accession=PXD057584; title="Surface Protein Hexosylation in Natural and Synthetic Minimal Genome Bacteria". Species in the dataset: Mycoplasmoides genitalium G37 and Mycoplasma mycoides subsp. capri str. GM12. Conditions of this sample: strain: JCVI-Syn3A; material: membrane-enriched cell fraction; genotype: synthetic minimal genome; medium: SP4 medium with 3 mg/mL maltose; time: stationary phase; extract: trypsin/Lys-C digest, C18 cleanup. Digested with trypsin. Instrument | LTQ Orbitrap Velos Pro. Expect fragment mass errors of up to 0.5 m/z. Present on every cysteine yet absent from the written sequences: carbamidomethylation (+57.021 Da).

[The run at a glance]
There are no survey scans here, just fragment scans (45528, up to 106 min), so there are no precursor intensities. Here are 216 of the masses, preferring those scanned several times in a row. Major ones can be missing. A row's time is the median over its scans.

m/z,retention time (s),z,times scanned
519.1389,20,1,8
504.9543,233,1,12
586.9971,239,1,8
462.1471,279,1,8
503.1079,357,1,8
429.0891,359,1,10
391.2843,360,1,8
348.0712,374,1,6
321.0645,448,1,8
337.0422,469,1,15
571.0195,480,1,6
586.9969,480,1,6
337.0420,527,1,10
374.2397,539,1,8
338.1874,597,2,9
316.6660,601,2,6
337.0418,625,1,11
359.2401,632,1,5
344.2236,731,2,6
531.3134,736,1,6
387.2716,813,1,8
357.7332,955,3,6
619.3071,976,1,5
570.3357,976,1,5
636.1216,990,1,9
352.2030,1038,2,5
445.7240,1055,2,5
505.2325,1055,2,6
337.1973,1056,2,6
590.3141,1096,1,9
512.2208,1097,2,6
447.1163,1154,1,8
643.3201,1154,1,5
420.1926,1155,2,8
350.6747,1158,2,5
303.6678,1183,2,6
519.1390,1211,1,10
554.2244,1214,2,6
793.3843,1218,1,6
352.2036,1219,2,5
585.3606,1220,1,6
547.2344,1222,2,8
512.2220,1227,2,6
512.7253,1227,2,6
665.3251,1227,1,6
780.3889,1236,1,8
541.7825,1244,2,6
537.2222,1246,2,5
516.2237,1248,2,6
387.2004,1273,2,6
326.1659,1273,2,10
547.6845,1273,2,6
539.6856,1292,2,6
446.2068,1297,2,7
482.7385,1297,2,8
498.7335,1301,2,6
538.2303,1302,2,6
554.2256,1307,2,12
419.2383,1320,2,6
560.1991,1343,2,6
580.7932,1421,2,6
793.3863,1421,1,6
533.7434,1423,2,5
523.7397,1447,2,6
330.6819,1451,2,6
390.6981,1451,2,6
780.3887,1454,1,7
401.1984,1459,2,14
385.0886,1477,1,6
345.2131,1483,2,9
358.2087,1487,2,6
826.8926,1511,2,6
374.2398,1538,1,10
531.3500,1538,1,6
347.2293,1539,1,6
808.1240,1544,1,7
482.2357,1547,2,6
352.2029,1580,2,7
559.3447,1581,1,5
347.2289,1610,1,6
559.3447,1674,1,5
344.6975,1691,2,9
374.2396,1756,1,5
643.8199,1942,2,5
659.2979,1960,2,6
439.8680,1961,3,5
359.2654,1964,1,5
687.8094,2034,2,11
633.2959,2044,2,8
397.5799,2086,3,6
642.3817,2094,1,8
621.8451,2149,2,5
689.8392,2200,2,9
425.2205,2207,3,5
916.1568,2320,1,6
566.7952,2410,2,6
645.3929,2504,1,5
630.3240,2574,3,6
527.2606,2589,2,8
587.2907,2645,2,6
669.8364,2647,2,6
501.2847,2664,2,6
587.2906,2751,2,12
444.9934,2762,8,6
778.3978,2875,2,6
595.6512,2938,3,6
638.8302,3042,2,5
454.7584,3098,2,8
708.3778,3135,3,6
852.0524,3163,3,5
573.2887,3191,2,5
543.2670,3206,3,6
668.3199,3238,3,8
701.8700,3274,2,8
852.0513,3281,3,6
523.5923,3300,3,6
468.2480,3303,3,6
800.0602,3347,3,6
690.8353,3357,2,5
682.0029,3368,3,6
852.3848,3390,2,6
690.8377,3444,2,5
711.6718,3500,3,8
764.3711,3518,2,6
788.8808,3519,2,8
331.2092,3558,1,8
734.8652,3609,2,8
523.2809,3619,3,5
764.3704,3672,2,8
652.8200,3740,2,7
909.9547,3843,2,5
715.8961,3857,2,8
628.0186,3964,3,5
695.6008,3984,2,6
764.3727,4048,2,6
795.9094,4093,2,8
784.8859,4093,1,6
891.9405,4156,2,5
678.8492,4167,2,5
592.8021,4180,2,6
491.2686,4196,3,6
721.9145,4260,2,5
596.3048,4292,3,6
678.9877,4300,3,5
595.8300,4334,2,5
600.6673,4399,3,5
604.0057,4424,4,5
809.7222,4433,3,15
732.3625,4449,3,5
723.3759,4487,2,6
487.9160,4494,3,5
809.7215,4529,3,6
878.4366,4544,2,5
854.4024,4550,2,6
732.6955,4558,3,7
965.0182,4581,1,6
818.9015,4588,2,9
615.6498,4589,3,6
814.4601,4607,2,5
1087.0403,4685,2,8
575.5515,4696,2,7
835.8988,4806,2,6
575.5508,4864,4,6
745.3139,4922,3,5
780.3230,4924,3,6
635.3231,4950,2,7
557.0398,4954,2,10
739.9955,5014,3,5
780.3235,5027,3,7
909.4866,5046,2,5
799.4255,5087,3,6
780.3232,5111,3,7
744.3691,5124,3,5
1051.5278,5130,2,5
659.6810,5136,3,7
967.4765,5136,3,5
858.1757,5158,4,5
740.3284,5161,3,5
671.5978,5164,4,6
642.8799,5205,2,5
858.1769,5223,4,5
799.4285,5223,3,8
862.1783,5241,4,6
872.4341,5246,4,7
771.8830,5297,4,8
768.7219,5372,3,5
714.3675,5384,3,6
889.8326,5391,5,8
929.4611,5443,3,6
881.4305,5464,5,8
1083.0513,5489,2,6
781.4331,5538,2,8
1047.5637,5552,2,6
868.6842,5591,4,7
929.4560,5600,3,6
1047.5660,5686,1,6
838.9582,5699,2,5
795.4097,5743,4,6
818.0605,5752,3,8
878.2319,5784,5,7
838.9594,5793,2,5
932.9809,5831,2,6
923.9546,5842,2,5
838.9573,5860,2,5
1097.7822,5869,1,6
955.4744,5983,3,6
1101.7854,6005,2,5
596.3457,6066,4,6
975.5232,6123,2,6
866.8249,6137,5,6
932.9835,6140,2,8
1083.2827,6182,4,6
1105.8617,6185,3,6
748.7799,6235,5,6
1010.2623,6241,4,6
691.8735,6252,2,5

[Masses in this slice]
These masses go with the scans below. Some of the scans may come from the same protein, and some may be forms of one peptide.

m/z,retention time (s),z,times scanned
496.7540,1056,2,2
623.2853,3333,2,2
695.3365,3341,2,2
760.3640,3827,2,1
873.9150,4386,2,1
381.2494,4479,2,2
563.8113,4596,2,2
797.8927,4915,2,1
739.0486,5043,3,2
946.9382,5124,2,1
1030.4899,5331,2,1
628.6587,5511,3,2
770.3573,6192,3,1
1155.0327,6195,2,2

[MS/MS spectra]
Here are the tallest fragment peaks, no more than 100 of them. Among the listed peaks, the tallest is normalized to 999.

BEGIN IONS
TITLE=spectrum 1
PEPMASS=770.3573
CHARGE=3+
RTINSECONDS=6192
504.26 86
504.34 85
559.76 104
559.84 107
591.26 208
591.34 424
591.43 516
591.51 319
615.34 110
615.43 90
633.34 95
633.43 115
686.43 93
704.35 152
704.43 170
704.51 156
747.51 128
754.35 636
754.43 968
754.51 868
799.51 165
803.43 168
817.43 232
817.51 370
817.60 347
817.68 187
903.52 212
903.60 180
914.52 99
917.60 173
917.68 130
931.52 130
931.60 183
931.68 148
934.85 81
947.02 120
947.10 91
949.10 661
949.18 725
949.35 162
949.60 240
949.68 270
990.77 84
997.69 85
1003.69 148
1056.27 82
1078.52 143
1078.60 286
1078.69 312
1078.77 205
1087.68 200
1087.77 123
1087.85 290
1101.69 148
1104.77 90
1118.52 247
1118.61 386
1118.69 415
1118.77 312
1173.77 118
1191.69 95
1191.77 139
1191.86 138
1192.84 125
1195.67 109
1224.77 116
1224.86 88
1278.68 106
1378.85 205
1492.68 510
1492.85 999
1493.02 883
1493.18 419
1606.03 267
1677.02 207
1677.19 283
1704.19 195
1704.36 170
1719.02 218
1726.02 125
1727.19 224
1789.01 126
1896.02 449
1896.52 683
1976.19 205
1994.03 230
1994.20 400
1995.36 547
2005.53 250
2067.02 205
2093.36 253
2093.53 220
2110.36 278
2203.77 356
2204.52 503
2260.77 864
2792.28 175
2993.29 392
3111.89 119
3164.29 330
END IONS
Proposed peptide: SEVTSEAINFISNYYSDDVR, confident
Annotation: 1492.85 -> y12; 754.43 -> y6; 1995.36 -> y17+i; 591.43 -> y5; 1118.69 -> y9; 1994.20 -> y17; 817.51 -> b8; 1078.69 -> b10; 1677.19 -> y14; 1606.03 -> y13; 2093.36 -> y18; 1719.02 -> b15; 1378.85 -> y11; 931.60 -> b9; 917.60 -> y7; 704.43 -> b7; 803.43 -> y13^2; 799.51 -> b8-18; 1101.69 -> y9-17; 1191.77 -> b11; 1789.01 -> y15-17 or b16-17; 947.02 -> y16^2; 1173.77 -> b11-18; 633.43 -> b6; 615.34 -> b6-18; 559.84 -> y9^2; 1278.68 -> b12; 914.52 -> b9-17; 686.43 -> b7-18; 504.26 -> y4 or b5; 997.69 -> y17^2

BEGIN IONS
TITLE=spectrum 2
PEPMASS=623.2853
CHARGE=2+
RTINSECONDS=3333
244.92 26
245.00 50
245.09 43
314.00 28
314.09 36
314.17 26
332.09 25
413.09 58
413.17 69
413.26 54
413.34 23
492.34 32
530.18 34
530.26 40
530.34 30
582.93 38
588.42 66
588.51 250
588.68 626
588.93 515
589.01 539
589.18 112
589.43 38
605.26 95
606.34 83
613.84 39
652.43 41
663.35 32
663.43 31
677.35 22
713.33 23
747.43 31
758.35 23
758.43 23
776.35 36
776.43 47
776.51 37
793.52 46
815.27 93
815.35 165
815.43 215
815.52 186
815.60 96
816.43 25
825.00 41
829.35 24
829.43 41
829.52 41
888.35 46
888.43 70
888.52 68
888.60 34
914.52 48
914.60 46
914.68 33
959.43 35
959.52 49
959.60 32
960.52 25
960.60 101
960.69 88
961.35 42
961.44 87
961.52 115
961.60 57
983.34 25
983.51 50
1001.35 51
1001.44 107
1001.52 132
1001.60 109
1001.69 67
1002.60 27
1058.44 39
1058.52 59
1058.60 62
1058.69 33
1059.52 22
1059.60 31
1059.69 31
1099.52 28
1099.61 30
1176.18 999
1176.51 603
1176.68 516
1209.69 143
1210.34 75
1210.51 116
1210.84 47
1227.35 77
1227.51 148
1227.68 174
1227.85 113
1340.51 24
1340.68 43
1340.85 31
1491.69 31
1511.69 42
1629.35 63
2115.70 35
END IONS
Proposed peptide: DESVYNDYIK, likely
Annotation: 815.43 -> y6; 1001.52 -> y8; 413.17 -> b4-18; 245.00 -> b2; 983.51 -> y8-18; 914.52 -> y7; 652.43 -> y5; 314.09 -> b3-18; 1099.61 -> b9; 332.09 -> b3

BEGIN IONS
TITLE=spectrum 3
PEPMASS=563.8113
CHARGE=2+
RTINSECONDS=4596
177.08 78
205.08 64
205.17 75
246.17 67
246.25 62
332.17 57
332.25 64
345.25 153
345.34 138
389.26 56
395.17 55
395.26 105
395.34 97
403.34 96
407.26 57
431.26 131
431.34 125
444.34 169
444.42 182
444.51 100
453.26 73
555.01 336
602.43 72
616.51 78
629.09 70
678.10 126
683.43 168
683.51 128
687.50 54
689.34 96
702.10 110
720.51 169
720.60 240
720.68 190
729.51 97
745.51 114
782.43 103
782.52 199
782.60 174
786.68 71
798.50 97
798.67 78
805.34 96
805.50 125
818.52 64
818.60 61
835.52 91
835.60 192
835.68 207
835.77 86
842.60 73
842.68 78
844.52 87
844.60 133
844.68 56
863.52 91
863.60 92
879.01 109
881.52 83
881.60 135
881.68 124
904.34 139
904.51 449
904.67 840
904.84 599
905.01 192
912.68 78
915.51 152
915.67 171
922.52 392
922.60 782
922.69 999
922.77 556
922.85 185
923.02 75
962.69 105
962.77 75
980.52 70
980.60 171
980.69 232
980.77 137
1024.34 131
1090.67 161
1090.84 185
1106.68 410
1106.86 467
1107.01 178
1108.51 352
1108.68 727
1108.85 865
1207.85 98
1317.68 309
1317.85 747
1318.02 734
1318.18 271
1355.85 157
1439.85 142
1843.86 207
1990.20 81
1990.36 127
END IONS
Proposed peptide: GFSDYIVVVK, probable
Annotation: 922.69 -> y8; 555.01 -> precursor-18^2; 720.60 -> y6; 980.69 -> b9; 835.68 -> y7; 782.52 -> b7; 444.42 -> y4; 683.43 -> b6; 345.25 -> y3; 881.60 -> b8; 962.69 -> b9-18; 863.60 -> b8-18; 205.17 -> b2; 818.52 -> y7-17; 246.25 -> y2; 407.26 -> b4; 389.26 -> b4-18

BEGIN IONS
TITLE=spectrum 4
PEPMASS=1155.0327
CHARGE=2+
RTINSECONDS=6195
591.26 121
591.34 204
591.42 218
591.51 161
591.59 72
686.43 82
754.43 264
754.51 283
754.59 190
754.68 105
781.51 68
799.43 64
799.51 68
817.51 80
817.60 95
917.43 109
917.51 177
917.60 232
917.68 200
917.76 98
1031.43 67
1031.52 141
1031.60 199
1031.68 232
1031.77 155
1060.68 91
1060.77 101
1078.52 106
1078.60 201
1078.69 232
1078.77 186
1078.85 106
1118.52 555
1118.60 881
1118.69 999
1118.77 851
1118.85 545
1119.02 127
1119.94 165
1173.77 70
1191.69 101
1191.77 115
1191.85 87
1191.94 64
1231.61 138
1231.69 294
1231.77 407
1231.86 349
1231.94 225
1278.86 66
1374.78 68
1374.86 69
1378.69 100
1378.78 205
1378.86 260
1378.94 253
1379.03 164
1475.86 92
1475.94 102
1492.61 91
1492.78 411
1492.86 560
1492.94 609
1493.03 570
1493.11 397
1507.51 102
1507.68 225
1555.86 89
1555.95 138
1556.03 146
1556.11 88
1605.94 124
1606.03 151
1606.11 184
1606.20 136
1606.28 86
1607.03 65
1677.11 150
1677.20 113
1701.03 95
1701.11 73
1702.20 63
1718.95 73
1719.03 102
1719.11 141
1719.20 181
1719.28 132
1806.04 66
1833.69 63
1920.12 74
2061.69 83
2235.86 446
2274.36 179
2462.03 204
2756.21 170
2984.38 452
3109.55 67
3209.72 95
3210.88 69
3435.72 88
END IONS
Same neutral mass as scan 1, at another charge and at about the same time. The peaks in common include that scan's y5, y6, y7, y9, y11, y12, y13 and y14.
Proposed peptide: SEVTSEAINFISNYYSDDVR, probable
Annotation: 1118.69 -> y9; 1492.94 -> y12; 1231.77 -> y10; 754.51 -> y6; 1378.86 -> y11; 917.60 -> y7; 1031.68 -> y8; 1078.69 -> b10; 591.42 -> y5; 1606.11 -> y13; 1719.20 -> b15; 1677.11 -> y14; 1556.03 -> b14; 1191.77 -> b11; 1475.94 -> y12-17; 1060.77 -> b10-18; 1701.03 -> b15-18; 817.60 -> b8; 686.43 -> b7-18; 1173.77 -> b11-18; 1374.86 -> b13-18; 799.51 -> b8-18; 1278.86 -> b12

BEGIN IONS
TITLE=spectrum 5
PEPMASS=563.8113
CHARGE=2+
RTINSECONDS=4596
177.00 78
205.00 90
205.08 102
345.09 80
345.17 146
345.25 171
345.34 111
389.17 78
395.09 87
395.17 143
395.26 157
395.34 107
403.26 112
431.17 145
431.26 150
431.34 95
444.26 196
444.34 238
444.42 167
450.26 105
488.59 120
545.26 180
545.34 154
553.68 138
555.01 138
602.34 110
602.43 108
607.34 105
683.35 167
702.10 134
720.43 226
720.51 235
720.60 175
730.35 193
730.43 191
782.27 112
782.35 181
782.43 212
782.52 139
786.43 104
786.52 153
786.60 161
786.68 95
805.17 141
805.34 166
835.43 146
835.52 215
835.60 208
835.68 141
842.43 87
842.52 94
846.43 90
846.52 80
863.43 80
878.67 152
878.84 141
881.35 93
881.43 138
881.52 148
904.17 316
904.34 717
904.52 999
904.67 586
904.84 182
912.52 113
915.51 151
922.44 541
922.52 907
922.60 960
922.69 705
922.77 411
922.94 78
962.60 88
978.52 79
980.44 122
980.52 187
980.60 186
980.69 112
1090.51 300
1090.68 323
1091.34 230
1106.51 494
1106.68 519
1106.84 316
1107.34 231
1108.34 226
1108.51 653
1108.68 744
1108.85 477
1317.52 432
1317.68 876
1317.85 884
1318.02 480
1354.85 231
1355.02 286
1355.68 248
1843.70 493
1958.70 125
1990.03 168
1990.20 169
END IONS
Same precursor as scan 3 and at about the same time. The peaks in common include that scan's b7, b8, b9, y3, y4, y6, y7 and y8.
Proposed peptide: GFSDYIVVVK, probable
Annotation: 922.60 -> y8; 444.34 -> y4; 720.51 -> y6; 835.52 -> y7; 782.43 -> b7; 980.52 -> b9; 345.25 -> y3; 683.35 -> b6; 881.52 -> b8; 555.01 -> precursor-18^2; 205.08 -> b2; 962.60 -> b9-18; 863.43 -> b8-18; 389.17 -> b4-18; 177.00 -> a2

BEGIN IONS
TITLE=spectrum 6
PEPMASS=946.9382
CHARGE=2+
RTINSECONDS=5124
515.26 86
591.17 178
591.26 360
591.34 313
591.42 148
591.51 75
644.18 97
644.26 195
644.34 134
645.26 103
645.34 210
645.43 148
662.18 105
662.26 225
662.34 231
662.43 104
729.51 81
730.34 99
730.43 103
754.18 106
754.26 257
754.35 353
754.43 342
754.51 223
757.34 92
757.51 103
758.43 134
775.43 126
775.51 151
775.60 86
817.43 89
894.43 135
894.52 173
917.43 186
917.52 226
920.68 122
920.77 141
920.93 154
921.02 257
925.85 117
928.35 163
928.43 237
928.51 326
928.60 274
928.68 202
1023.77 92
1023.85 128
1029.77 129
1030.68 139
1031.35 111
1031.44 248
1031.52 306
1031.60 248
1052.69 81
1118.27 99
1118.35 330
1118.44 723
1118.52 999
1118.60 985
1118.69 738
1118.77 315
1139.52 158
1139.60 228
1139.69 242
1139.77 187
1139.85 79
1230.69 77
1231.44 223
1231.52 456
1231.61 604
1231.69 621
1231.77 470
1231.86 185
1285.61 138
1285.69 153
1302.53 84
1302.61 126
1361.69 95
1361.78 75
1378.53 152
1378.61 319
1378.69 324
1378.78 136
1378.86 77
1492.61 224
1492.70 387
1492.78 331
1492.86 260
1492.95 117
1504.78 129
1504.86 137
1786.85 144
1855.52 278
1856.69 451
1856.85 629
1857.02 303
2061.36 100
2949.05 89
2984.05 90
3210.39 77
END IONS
Relative to scan 1, the neutral mass is about 416.19 Da lighter. Recurring here: scan 1's y5, y6, y7, y9, y11 and y12. Shifted by that mass: scan 1's b9 to 515.26 (b5 here), b10 to 662.34 (b6 here), b11 to 775.51 (b7 here), b15 to 1302.61 (b11 here).
Proposed peptide: SEAINFISNYYSDDVR, confident
Annotation: 1118.52 -> y9; 1231.69 -> y10; 1492.70 -> y12; 591.26 -> y5; 754.35 -> y6; 1378.69 -> y11; 1031.52 -> y8; 1139.69 -> b10; 662.34 -> b6; 917.52 -> y7; 645.34 -> b6-17; 644.26 -> b6-18; 894.52 -> y15-18^2; 1285.69 -> b11-17; 775.51 -> b7; 1504.86 -> b13; 758.43 -> b7-17; 1302.61 -> b11; 757.51 -> b7-18; 1361.69 -> y11-17 or a12; 515.26 -> b5

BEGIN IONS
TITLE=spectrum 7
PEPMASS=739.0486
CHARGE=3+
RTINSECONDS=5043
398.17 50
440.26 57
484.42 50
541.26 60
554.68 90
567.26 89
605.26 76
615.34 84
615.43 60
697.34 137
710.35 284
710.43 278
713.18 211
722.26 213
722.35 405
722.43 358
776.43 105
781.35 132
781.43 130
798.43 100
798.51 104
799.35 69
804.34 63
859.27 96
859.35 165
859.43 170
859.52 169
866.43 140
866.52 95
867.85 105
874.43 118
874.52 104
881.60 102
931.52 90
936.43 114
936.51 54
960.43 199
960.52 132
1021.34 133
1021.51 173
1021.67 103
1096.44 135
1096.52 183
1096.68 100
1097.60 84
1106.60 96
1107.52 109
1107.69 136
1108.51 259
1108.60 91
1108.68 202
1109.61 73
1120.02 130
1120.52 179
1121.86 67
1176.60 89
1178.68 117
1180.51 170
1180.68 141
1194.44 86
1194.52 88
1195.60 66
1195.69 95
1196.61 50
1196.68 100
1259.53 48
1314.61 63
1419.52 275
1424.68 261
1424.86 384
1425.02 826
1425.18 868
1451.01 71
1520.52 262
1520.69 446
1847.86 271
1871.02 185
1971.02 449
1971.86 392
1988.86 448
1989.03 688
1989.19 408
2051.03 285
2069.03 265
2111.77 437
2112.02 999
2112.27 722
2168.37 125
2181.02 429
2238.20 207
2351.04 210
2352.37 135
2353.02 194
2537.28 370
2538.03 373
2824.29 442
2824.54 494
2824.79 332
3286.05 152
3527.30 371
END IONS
Proposed peptide: NILKEPVNISFTYEQEYK, likely
Annotation: 1971.02 -> y16-17; 1520.69 -> y12; 1971.86 -> y16-17+i; 2051.03 -> b17-18; 2069.03 -> b17; 1108.51 -> b10; 960.43 -> y7; 1021.51 -> b9; 859.43 -> y6; 1107.69 -> y8; 776.43 -> b7-18; 554.68 -> b10^2 or y8^2; 1176.60 -> y9-18; 567.26 -> y4; 1194.52 -> y9; 1195.60 -> y9+i; 398.17 -> b7^2

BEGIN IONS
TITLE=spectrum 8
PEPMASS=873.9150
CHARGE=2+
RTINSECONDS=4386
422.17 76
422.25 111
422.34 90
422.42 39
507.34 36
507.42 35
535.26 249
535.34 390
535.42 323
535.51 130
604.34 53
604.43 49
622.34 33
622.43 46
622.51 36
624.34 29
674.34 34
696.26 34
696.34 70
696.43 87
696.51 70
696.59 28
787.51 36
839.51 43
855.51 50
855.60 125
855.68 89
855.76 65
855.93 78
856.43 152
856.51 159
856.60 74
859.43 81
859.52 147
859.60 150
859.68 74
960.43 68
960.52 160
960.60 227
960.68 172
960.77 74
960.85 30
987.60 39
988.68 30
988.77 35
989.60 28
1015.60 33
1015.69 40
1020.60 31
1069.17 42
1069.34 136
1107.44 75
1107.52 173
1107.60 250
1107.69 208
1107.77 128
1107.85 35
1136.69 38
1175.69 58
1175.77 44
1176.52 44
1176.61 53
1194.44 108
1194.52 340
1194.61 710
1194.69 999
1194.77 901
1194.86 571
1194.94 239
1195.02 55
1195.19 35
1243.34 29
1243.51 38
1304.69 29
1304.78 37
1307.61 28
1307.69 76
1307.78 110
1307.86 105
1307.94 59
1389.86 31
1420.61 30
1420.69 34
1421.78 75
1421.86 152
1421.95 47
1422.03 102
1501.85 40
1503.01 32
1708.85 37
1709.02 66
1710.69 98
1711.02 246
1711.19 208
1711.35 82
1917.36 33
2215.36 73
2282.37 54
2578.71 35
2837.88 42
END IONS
Proposed peptide: EPVNISFTYEQEYK, probable
Annotation: 1194.69 -> y9; 535.34 -> b5-18; 1107.60 -> y8; 960.60 -> y7; 1421.86 -> y11; 859.60 -> y6; 422.25 -> b4-18 or y3-17; 1307.78 -> y10; 696.43 -> y5; 622.43 -> b6-18; 787.51 -> b7; 1420.69 -> b12-17

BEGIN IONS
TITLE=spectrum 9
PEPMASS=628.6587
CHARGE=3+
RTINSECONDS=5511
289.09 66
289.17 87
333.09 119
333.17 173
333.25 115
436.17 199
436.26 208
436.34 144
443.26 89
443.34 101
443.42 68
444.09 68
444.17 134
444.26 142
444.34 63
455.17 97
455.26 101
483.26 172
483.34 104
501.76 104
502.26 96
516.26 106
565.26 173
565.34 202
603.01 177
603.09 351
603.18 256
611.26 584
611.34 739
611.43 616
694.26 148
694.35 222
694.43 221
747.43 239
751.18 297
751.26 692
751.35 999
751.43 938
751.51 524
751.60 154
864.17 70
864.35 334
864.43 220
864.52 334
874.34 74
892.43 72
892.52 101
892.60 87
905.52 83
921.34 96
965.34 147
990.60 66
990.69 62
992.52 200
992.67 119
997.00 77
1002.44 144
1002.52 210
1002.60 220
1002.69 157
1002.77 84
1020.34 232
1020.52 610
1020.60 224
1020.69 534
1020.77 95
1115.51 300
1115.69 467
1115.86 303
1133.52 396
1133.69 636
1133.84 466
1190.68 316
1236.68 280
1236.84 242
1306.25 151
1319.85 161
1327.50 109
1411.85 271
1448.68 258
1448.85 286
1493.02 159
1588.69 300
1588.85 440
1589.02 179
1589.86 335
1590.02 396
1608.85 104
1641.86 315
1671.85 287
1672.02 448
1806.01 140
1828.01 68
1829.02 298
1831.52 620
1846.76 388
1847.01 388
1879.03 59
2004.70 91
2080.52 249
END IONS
Proposed peptide: EILNHTLAQIGEEFGGR, confident
Annotation: 751.35 -> y7; 1133.69 -> b10; 1020.52 -> b9; 864.52 -> y8; 1190.68 -> b11; 1641.86 -> y15; 1448.85 -> b13; 694.35 -> y6; 1002.60 -> b9-18; 436.26 -> y4; 565.34 -> y5; 992.52 -> y9; 1319.85 -> b12; 501.76 -> b9-18^2; 892.52 -> b8; 289.17 -> y3; 874.34 -> b8-18

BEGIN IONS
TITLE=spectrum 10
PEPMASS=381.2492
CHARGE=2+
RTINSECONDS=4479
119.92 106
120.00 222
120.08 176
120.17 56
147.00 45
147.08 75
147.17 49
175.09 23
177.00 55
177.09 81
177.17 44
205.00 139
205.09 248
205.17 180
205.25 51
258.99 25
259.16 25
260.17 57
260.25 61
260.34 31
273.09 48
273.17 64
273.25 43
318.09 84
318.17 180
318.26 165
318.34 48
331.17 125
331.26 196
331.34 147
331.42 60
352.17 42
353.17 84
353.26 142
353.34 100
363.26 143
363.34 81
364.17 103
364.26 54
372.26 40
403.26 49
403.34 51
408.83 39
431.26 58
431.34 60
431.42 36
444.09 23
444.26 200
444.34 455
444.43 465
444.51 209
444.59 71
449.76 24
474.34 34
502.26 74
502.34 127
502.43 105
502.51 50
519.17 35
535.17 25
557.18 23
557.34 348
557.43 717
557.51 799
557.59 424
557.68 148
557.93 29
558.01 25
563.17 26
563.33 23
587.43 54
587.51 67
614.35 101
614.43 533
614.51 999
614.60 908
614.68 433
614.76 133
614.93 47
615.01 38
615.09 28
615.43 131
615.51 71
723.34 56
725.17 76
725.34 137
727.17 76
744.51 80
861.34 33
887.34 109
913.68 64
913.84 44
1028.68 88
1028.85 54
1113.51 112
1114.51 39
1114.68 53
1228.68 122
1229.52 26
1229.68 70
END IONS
Proposed peptide: FGLLAIK, confident
Annotation: 614.51 -> y6; 557.51 -> y5; 444.43 -> y4; 205.09 -> b2; 331.26 -> y3; 318.17 -> b3; 615.43 -> b6; 502.34 -> b5; 177.09 -> a2; 147.08 -> y1; 260.25 -> y2; 431.34 -> b4; 403.34 -> a4

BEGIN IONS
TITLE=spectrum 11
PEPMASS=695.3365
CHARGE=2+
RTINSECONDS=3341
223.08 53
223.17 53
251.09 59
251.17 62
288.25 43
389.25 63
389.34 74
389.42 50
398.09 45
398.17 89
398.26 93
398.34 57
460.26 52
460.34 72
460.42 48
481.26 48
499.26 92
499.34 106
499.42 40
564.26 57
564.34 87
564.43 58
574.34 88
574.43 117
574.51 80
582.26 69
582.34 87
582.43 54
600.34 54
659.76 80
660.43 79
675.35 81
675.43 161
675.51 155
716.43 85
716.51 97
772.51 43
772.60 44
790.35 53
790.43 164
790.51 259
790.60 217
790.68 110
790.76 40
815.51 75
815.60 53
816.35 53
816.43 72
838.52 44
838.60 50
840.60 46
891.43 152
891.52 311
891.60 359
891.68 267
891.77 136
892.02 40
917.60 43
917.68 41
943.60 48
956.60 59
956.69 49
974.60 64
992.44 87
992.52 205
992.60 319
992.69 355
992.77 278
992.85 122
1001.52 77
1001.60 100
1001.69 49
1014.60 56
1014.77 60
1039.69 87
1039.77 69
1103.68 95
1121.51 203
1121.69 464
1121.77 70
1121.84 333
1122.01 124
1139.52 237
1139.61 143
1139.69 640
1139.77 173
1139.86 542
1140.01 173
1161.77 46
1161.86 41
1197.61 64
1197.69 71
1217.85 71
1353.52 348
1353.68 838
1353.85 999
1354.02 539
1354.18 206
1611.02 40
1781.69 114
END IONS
Proposed peptide: SYFTTDTNATIR, probable
Annotation: 1139.69 -> y10; 891.60 -> y8; 992.69 -> y9; 790.51 -> y7; 675.43 -> y6; 574.43 -> y5; 499.34 -> b4; 1001.60 -> b9; 398.26 -> b3; 582.34 -> b5-18; 389.34 -> y3; 460.34 -> y4; 1197.69 -> b11-18; 1121.77 -> y10-18; 974.60 -> y9-18; 251.17 -> b2; 600.34 -> b5; 223.08 -> a2; 481.26 -> b4-18; 772.60 -> y7-18; 288.25 -> y2

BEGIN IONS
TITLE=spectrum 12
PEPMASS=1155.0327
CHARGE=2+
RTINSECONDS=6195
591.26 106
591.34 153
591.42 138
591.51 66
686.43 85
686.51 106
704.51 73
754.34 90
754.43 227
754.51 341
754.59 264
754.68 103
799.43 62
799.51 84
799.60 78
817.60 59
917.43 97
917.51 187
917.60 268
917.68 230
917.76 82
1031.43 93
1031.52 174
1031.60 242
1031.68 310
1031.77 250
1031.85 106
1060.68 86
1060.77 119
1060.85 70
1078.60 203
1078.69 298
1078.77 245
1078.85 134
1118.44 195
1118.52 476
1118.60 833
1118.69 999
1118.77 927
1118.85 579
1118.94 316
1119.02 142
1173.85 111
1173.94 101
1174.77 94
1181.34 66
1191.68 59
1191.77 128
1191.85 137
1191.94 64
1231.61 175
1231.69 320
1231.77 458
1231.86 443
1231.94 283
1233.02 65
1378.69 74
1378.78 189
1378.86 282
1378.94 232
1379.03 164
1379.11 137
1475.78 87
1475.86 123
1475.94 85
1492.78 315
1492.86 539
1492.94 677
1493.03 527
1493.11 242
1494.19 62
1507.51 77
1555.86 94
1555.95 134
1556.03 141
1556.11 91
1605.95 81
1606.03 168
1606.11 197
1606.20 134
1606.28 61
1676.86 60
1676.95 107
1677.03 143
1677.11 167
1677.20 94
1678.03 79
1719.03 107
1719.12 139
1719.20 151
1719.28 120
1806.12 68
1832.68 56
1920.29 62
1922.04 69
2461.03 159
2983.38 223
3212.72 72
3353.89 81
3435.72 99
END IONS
Same precursor as scan 4 and at about the same time. Shared peaks include that scan's y7, y8, y9, y10, y11, y12, y13 and y14.
Proposed peptide: SEVTSEAINFISNYYSDDVR, probable
Annotation: 1118.69 -> y9; 1492.94 -> y12; 1231.77 -> y10; 754.51 -> y6; 1031.68 -> y8; 1078.69 -> b10; 1378.86 -> y11; 917.60 -> y7; 1606.11 -> y13; 1677.11 -> y14; 591.34 -> y5; 1719.20 -> b15; 1556.03 -> b14; 1191.85 -> b11; 1475.86 -> y12-17; 1060.77 -> b10-18; 1173.85 -> b11-18; 686.51 -> b7-18; 799.51 -> b8-18; 704.51 -> b7; 817.60 -> b8

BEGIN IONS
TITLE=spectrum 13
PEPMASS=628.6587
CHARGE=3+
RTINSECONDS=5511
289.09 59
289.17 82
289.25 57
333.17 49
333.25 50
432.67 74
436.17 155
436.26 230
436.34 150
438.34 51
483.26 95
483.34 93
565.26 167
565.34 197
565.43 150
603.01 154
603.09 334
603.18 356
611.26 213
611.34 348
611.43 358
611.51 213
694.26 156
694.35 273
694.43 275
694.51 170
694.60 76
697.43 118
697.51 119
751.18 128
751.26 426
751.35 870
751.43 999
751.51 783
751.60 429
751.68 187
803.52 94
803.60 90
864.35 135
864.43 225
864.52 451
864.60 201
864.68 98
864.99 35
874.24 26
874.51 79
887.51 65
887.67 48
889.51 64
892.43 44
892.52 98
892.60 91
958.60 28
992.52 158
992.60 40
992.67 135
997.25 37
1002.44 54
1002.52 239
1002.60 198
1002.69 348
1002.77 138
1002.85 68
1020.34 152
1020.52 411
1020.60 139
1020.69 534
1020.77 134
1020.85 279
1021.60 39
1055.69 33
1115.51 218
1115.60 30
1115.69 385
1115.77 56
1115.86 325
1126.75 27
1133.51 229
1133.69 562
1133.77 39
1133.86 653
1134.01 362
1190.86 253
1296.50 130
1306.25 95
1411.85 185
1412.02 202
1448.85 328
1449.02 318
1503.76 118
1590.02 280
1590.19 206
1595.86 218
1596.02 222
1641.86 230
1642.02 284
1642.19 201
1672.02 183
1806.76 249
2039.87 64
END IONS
The same precursor as scan 9 and at about the same time. The peaks in common include that scan's y3, y4, y5, y6, y7, y8, y9 and y15.
Proposed peptide: EILNHTLAQIGEEFGGR, confident
Annotation: 751.43 -> y7; 1133.86 -> b10; 1020.69 -> b9; 864.52 -> y8; 1115.69 -> b10-18; 1002.69 -> b9-18; 1448.85 -> b13; 1642.02 -> y15; 694.43 -> y6; 1190.86 -> b11; 436.26 -> y4; 1596.02 -> b14; 565.34 -> y5; 992.52 -> y9; 892.52 -> b8; 803.52 -> b7-18; 289.17 -> y3; 874.51 -> b8-18; 432.67 -> y8^2

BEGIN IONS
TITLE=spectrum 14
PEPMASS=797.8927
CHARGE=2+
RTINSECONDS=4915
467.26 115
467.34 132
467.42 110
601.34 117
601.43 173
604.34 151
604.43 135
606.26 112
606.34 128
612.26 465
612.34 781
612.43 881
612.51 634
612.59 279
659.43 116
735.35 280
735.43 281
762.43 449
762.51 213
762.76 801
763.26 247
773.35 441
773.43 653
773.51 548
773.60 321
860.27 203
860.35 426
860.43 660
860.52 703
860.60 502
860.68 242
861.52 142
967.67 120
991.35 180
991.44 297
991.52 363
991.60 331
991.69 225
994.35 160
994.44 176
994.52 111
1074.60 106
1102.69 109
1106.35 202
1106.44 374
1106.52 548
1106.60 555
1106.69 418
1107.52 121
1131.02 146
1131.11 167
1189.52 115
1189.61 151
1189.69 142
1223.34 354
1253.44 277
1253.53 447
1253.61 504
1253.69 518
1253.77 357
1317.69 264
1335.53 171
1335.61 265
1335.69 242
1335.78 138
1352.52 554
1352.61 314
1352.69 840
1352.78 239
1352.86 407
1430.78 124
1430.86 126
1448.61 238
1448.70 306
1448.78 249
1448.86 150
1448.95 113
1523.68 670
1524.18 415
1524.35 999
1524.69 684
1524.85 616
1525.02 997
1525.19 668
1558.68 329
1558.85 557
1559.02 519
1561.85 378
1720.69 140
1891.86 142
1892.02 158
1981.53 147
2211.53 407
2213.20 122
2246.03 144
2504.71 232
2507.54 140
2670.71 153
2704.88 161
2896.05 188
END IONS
Proposed peptide: IEVFDMSGDNNIIK, probable
Annotation: 1352.69 -> y12; 860.52 -> y8; 773.43 -> y7; 1106.60 -> y10; 1253.69 -> y11; 991.52 -> y9; 1448.70 -> b13; 735.43 -> b6; 1335.61 -> b12; 1317.69 -> b12-18; 994.44 -> b9; 601.43 -> y5; 604.34 -> b5; 1430.86 -> b13-18

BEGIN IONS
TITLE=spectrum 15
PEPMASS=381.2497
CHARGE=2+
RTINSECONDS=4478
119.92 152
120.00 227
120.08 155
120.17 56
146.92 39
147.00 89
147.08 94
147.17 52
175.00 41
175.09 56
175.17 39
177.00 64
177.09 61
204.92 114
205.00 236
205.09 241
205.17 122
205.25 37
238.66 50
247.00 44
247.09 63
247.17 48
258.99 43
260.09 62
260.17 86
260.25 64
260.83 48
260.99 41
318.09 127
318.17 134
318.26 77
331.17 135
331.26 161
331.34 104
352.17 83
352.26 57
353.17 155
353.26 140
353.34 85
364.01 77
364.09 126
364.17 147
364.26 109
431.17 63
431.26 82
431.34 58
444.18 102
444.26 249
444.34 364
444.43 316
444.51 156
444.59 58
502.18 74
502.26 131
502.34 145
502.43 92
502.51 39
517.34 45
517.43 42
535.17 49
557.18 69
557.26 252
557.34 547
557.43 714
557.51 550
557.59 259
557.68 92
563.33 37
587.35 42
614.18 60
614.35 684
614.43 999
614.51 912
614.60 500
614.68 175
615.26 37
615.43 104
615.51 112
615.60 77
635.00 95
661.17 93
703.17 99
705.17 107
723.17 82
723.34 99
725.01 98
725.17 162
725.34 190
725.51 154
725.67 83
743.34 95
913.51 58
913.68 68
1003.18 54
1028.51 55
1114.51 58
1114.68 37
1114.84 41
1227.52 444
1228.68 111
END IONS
Same precursor as scan 10 and at about the same time. Recurring here: scan 10's b4, b5, y1, y2, y3, y4, y5 and y6.
Proposed peptide: FGLLAIK, confident
Annotation: 614.43 -> y6; 557.43 -> y5; 444.34 -> y4; 205.09 -> b2; 331.26 -> y3; 502.34 -> b5; 318.17 -> b3; 147.08 -> y1; 260.17 -> y2; 431.26 -> b4; 177.00 -> a2

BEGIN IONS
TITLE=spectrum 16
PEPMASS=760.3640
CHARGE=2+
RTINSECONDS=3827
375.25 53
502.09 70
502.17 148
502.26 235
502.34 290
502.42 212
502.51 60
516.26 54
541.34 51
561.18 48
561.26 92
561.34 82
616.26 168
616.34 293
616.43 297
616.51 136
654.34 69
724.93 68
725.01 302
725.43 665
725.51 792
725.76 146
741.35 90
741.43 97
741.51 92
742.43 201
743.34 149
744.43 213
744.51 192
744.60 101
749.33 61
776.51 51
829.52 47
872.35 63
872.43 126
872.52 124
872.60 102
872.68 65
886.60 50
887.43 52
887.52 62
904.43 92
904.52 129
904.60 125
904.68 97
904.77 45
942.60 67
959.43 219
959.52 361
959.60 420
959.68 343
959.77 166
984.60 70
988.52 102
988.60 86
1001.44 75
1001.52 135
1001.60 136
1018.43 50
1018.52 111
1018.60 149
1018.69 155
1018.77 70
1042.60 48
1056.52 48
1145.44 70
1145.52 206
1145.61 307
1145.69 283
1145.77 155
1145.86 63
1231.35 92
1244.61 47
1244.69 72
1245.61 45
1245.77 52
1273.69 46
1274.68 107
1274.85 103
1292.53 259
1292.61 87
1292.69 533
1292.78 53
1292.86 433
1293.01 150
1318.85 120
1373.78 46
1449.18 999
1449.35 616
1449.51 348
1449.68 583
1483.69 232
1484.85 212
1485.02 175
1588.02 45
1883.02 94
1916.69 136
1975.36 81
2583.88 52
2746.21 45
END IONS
Proposed peptide: LNFWSQQNPEEK, probable
Annotation: 1292.69 -> y10; 959.60 -> y8; 1145.61 -> y9; 616.43 -> y5; 502.34 -> y4; 744.43 -> y6; 1018.69 -> b8; 1001.60 -> b8-17; 904.52 -> b7; 872.43 -> y7; 1274.68 -> y10-18; 561.26 -> b4; 1244.69 -> b10; 942.60 -> y8-17; 887.52 -> b7-17; 375.25 -> b3; 776.51 -> b6; 886.60 -> b7-18; 1373.78 -> b11; 1245.61 -> b10+i

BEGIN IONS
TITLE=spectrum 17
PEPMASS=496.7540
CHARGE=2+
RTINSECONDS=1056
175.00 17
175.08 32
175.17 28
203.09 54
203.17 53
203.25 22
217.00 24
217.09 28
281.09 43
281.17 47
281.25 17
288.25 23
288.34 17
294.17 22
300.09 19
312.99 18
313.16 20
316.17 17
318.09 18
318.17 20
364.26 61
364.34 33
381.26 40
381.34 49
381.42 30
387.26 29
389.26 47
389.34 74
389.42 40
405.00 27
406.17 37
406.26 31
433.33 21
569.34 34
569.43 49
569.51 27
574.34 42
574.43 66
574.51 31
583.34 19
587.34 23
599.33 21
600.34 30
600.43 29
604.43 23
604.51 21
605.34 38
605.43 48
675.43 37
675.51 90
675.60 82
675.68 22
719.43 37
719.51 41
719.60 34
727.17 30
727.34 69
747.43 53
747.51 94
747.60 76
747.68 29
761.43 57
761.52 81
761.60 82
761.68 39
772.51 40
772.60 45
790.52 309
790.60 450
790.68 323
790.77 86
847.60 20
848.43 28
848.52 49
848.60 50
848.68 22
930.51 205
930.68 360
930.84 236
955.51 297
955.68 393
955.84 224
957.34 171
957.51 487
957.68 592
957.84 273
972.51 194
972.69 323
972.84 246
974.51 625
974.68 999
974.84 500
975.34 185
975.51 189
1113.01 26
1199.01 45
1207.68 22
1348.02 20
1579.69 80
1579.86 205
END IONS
Relative to scan 11, this peptide measures about 397.16 Da lighter. The peaks in common include scan 11's y2, y3, y5, y6 and y7. Moved by the same mass: scan 11's b5 to 203.09 (b2 here), b9 to 604.43 (b6 here).
Proposed peptide: TTDTNATIR, possible
Annotation: 790.60 -> y7; 675.51 -> y6; 389.34 -> y3; 574.43 -> y5; 203.09 -> b2; 772.60 -> y7-18; 587.34 -> b6-17; 604.43 -> b6; 288.25 -> y2

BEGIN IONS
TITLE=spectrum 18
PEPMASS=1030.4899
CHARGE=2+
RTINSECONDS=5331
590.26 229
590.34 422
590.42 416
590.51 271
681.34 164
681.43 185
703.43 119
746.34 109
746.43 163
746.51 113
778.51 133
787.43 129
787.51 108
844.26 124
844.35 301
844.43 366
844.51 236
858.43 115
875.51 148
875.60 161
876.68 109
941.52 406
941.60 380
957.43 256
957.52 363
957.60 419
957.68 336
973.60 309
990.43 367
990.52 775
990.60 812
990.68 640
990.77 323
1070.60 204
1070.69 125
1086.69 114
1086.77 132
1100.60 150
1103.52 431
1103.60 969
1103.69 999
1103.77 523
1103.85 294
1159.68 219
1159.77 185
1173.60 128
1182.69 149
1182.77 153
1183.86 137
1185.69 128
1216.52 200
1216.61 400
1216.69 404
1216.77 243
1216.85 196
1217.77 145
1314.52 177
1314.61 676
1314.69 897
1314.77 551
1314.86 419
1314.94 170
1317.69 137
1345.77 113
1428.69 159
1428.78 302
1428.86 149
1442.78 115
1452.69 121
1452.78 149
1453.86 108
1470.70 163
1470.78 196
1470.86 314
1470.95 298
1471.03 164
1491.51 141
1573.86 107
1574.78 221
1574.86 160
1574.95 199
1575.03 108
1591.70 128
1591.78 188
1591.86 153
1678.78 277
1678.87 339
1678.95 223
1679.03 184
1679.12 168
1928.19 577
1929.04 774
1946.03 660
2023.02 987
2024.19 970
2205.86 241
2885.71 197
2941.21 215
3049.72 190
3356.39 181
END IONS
Proposed peptide: NPGISYNPLFIYGESGM(ox)GK, probable
Annotation: 1103.69 -> b10; 1314.69 -> y12; 1946.03 -> y18; 957.60 -> y9; 1216.69 -> b11; 844.43 -> y8; 1678.87 -> y15; 973.60 -> y18^2; 1428.78 -> y13; 1574.78 -> y14-17; 1591.78 -> y14; 681.43 -> y7; 746.43 -> b7; 787.43 -> y14-18^2; 1086.69 -> b10-17 or y10-18; 1573.86 -> y14-18

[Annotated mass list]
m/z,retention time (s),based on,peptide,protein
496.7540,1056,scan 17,TTDTNATIR (uncertain),"pyrH, if the peptide is right"
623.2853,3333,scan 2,DESVYNDYIK (uncertain),"dnaA, if the peptide is right"
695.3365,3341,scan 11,SYFTTDTNATIR,pyrH
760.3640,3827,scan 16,LNFWSQQNPEEK,dnaA
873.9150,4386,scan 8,EPVNISFTYEQEYK,dnaA
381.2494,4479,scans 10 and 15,FGLLAIK,dnaA
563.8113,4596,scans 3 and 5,GFSDYIVVVK,dnaA
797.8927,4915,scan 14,IEVFDMSGDNNIIK,pyrH
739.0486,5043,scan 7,NILKEPVNISFTYEQEYK (uncertain),"dnaA, if the peptide is right"
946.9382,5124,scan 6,SEAINFISNYYSDDVR,dnaA
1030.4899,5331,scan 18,NPGISYNPLFIYGESGM(ox)GK,dnaA
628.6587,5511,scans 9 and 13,EILNHTLAQIGEEFGGR,dnaA
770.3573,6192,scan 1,SEVTSEAINFISNYYSDDVR,dnaA
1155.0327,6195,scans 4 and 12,SEVTSEAINFISNYYSDDVR,dnaA

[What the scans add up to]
- Scans 1, 3, 4, 5, 6, 8, 9, 10, 12, 13, 15, 16 and 18: 8 peptides of Chromosomal replication initiator protein DnaA (dnaA, Q6MUM7, Mycoplasma mycoides). These scans cover residues 38-47, 50-56, 72-85, 136-154, 295-314, 323-334 and 398-414 of its 450 residues. Scans 2 and 7 may belong here too.
- Scans 11 and 14: 2 peptides of Uridylate kinase (pyrH, A0AAE2EHX5, Mycoplasma mycoides). These scans cover residues 137-148 and 212-225 of its 237 residues. Scan 17 may belong here too.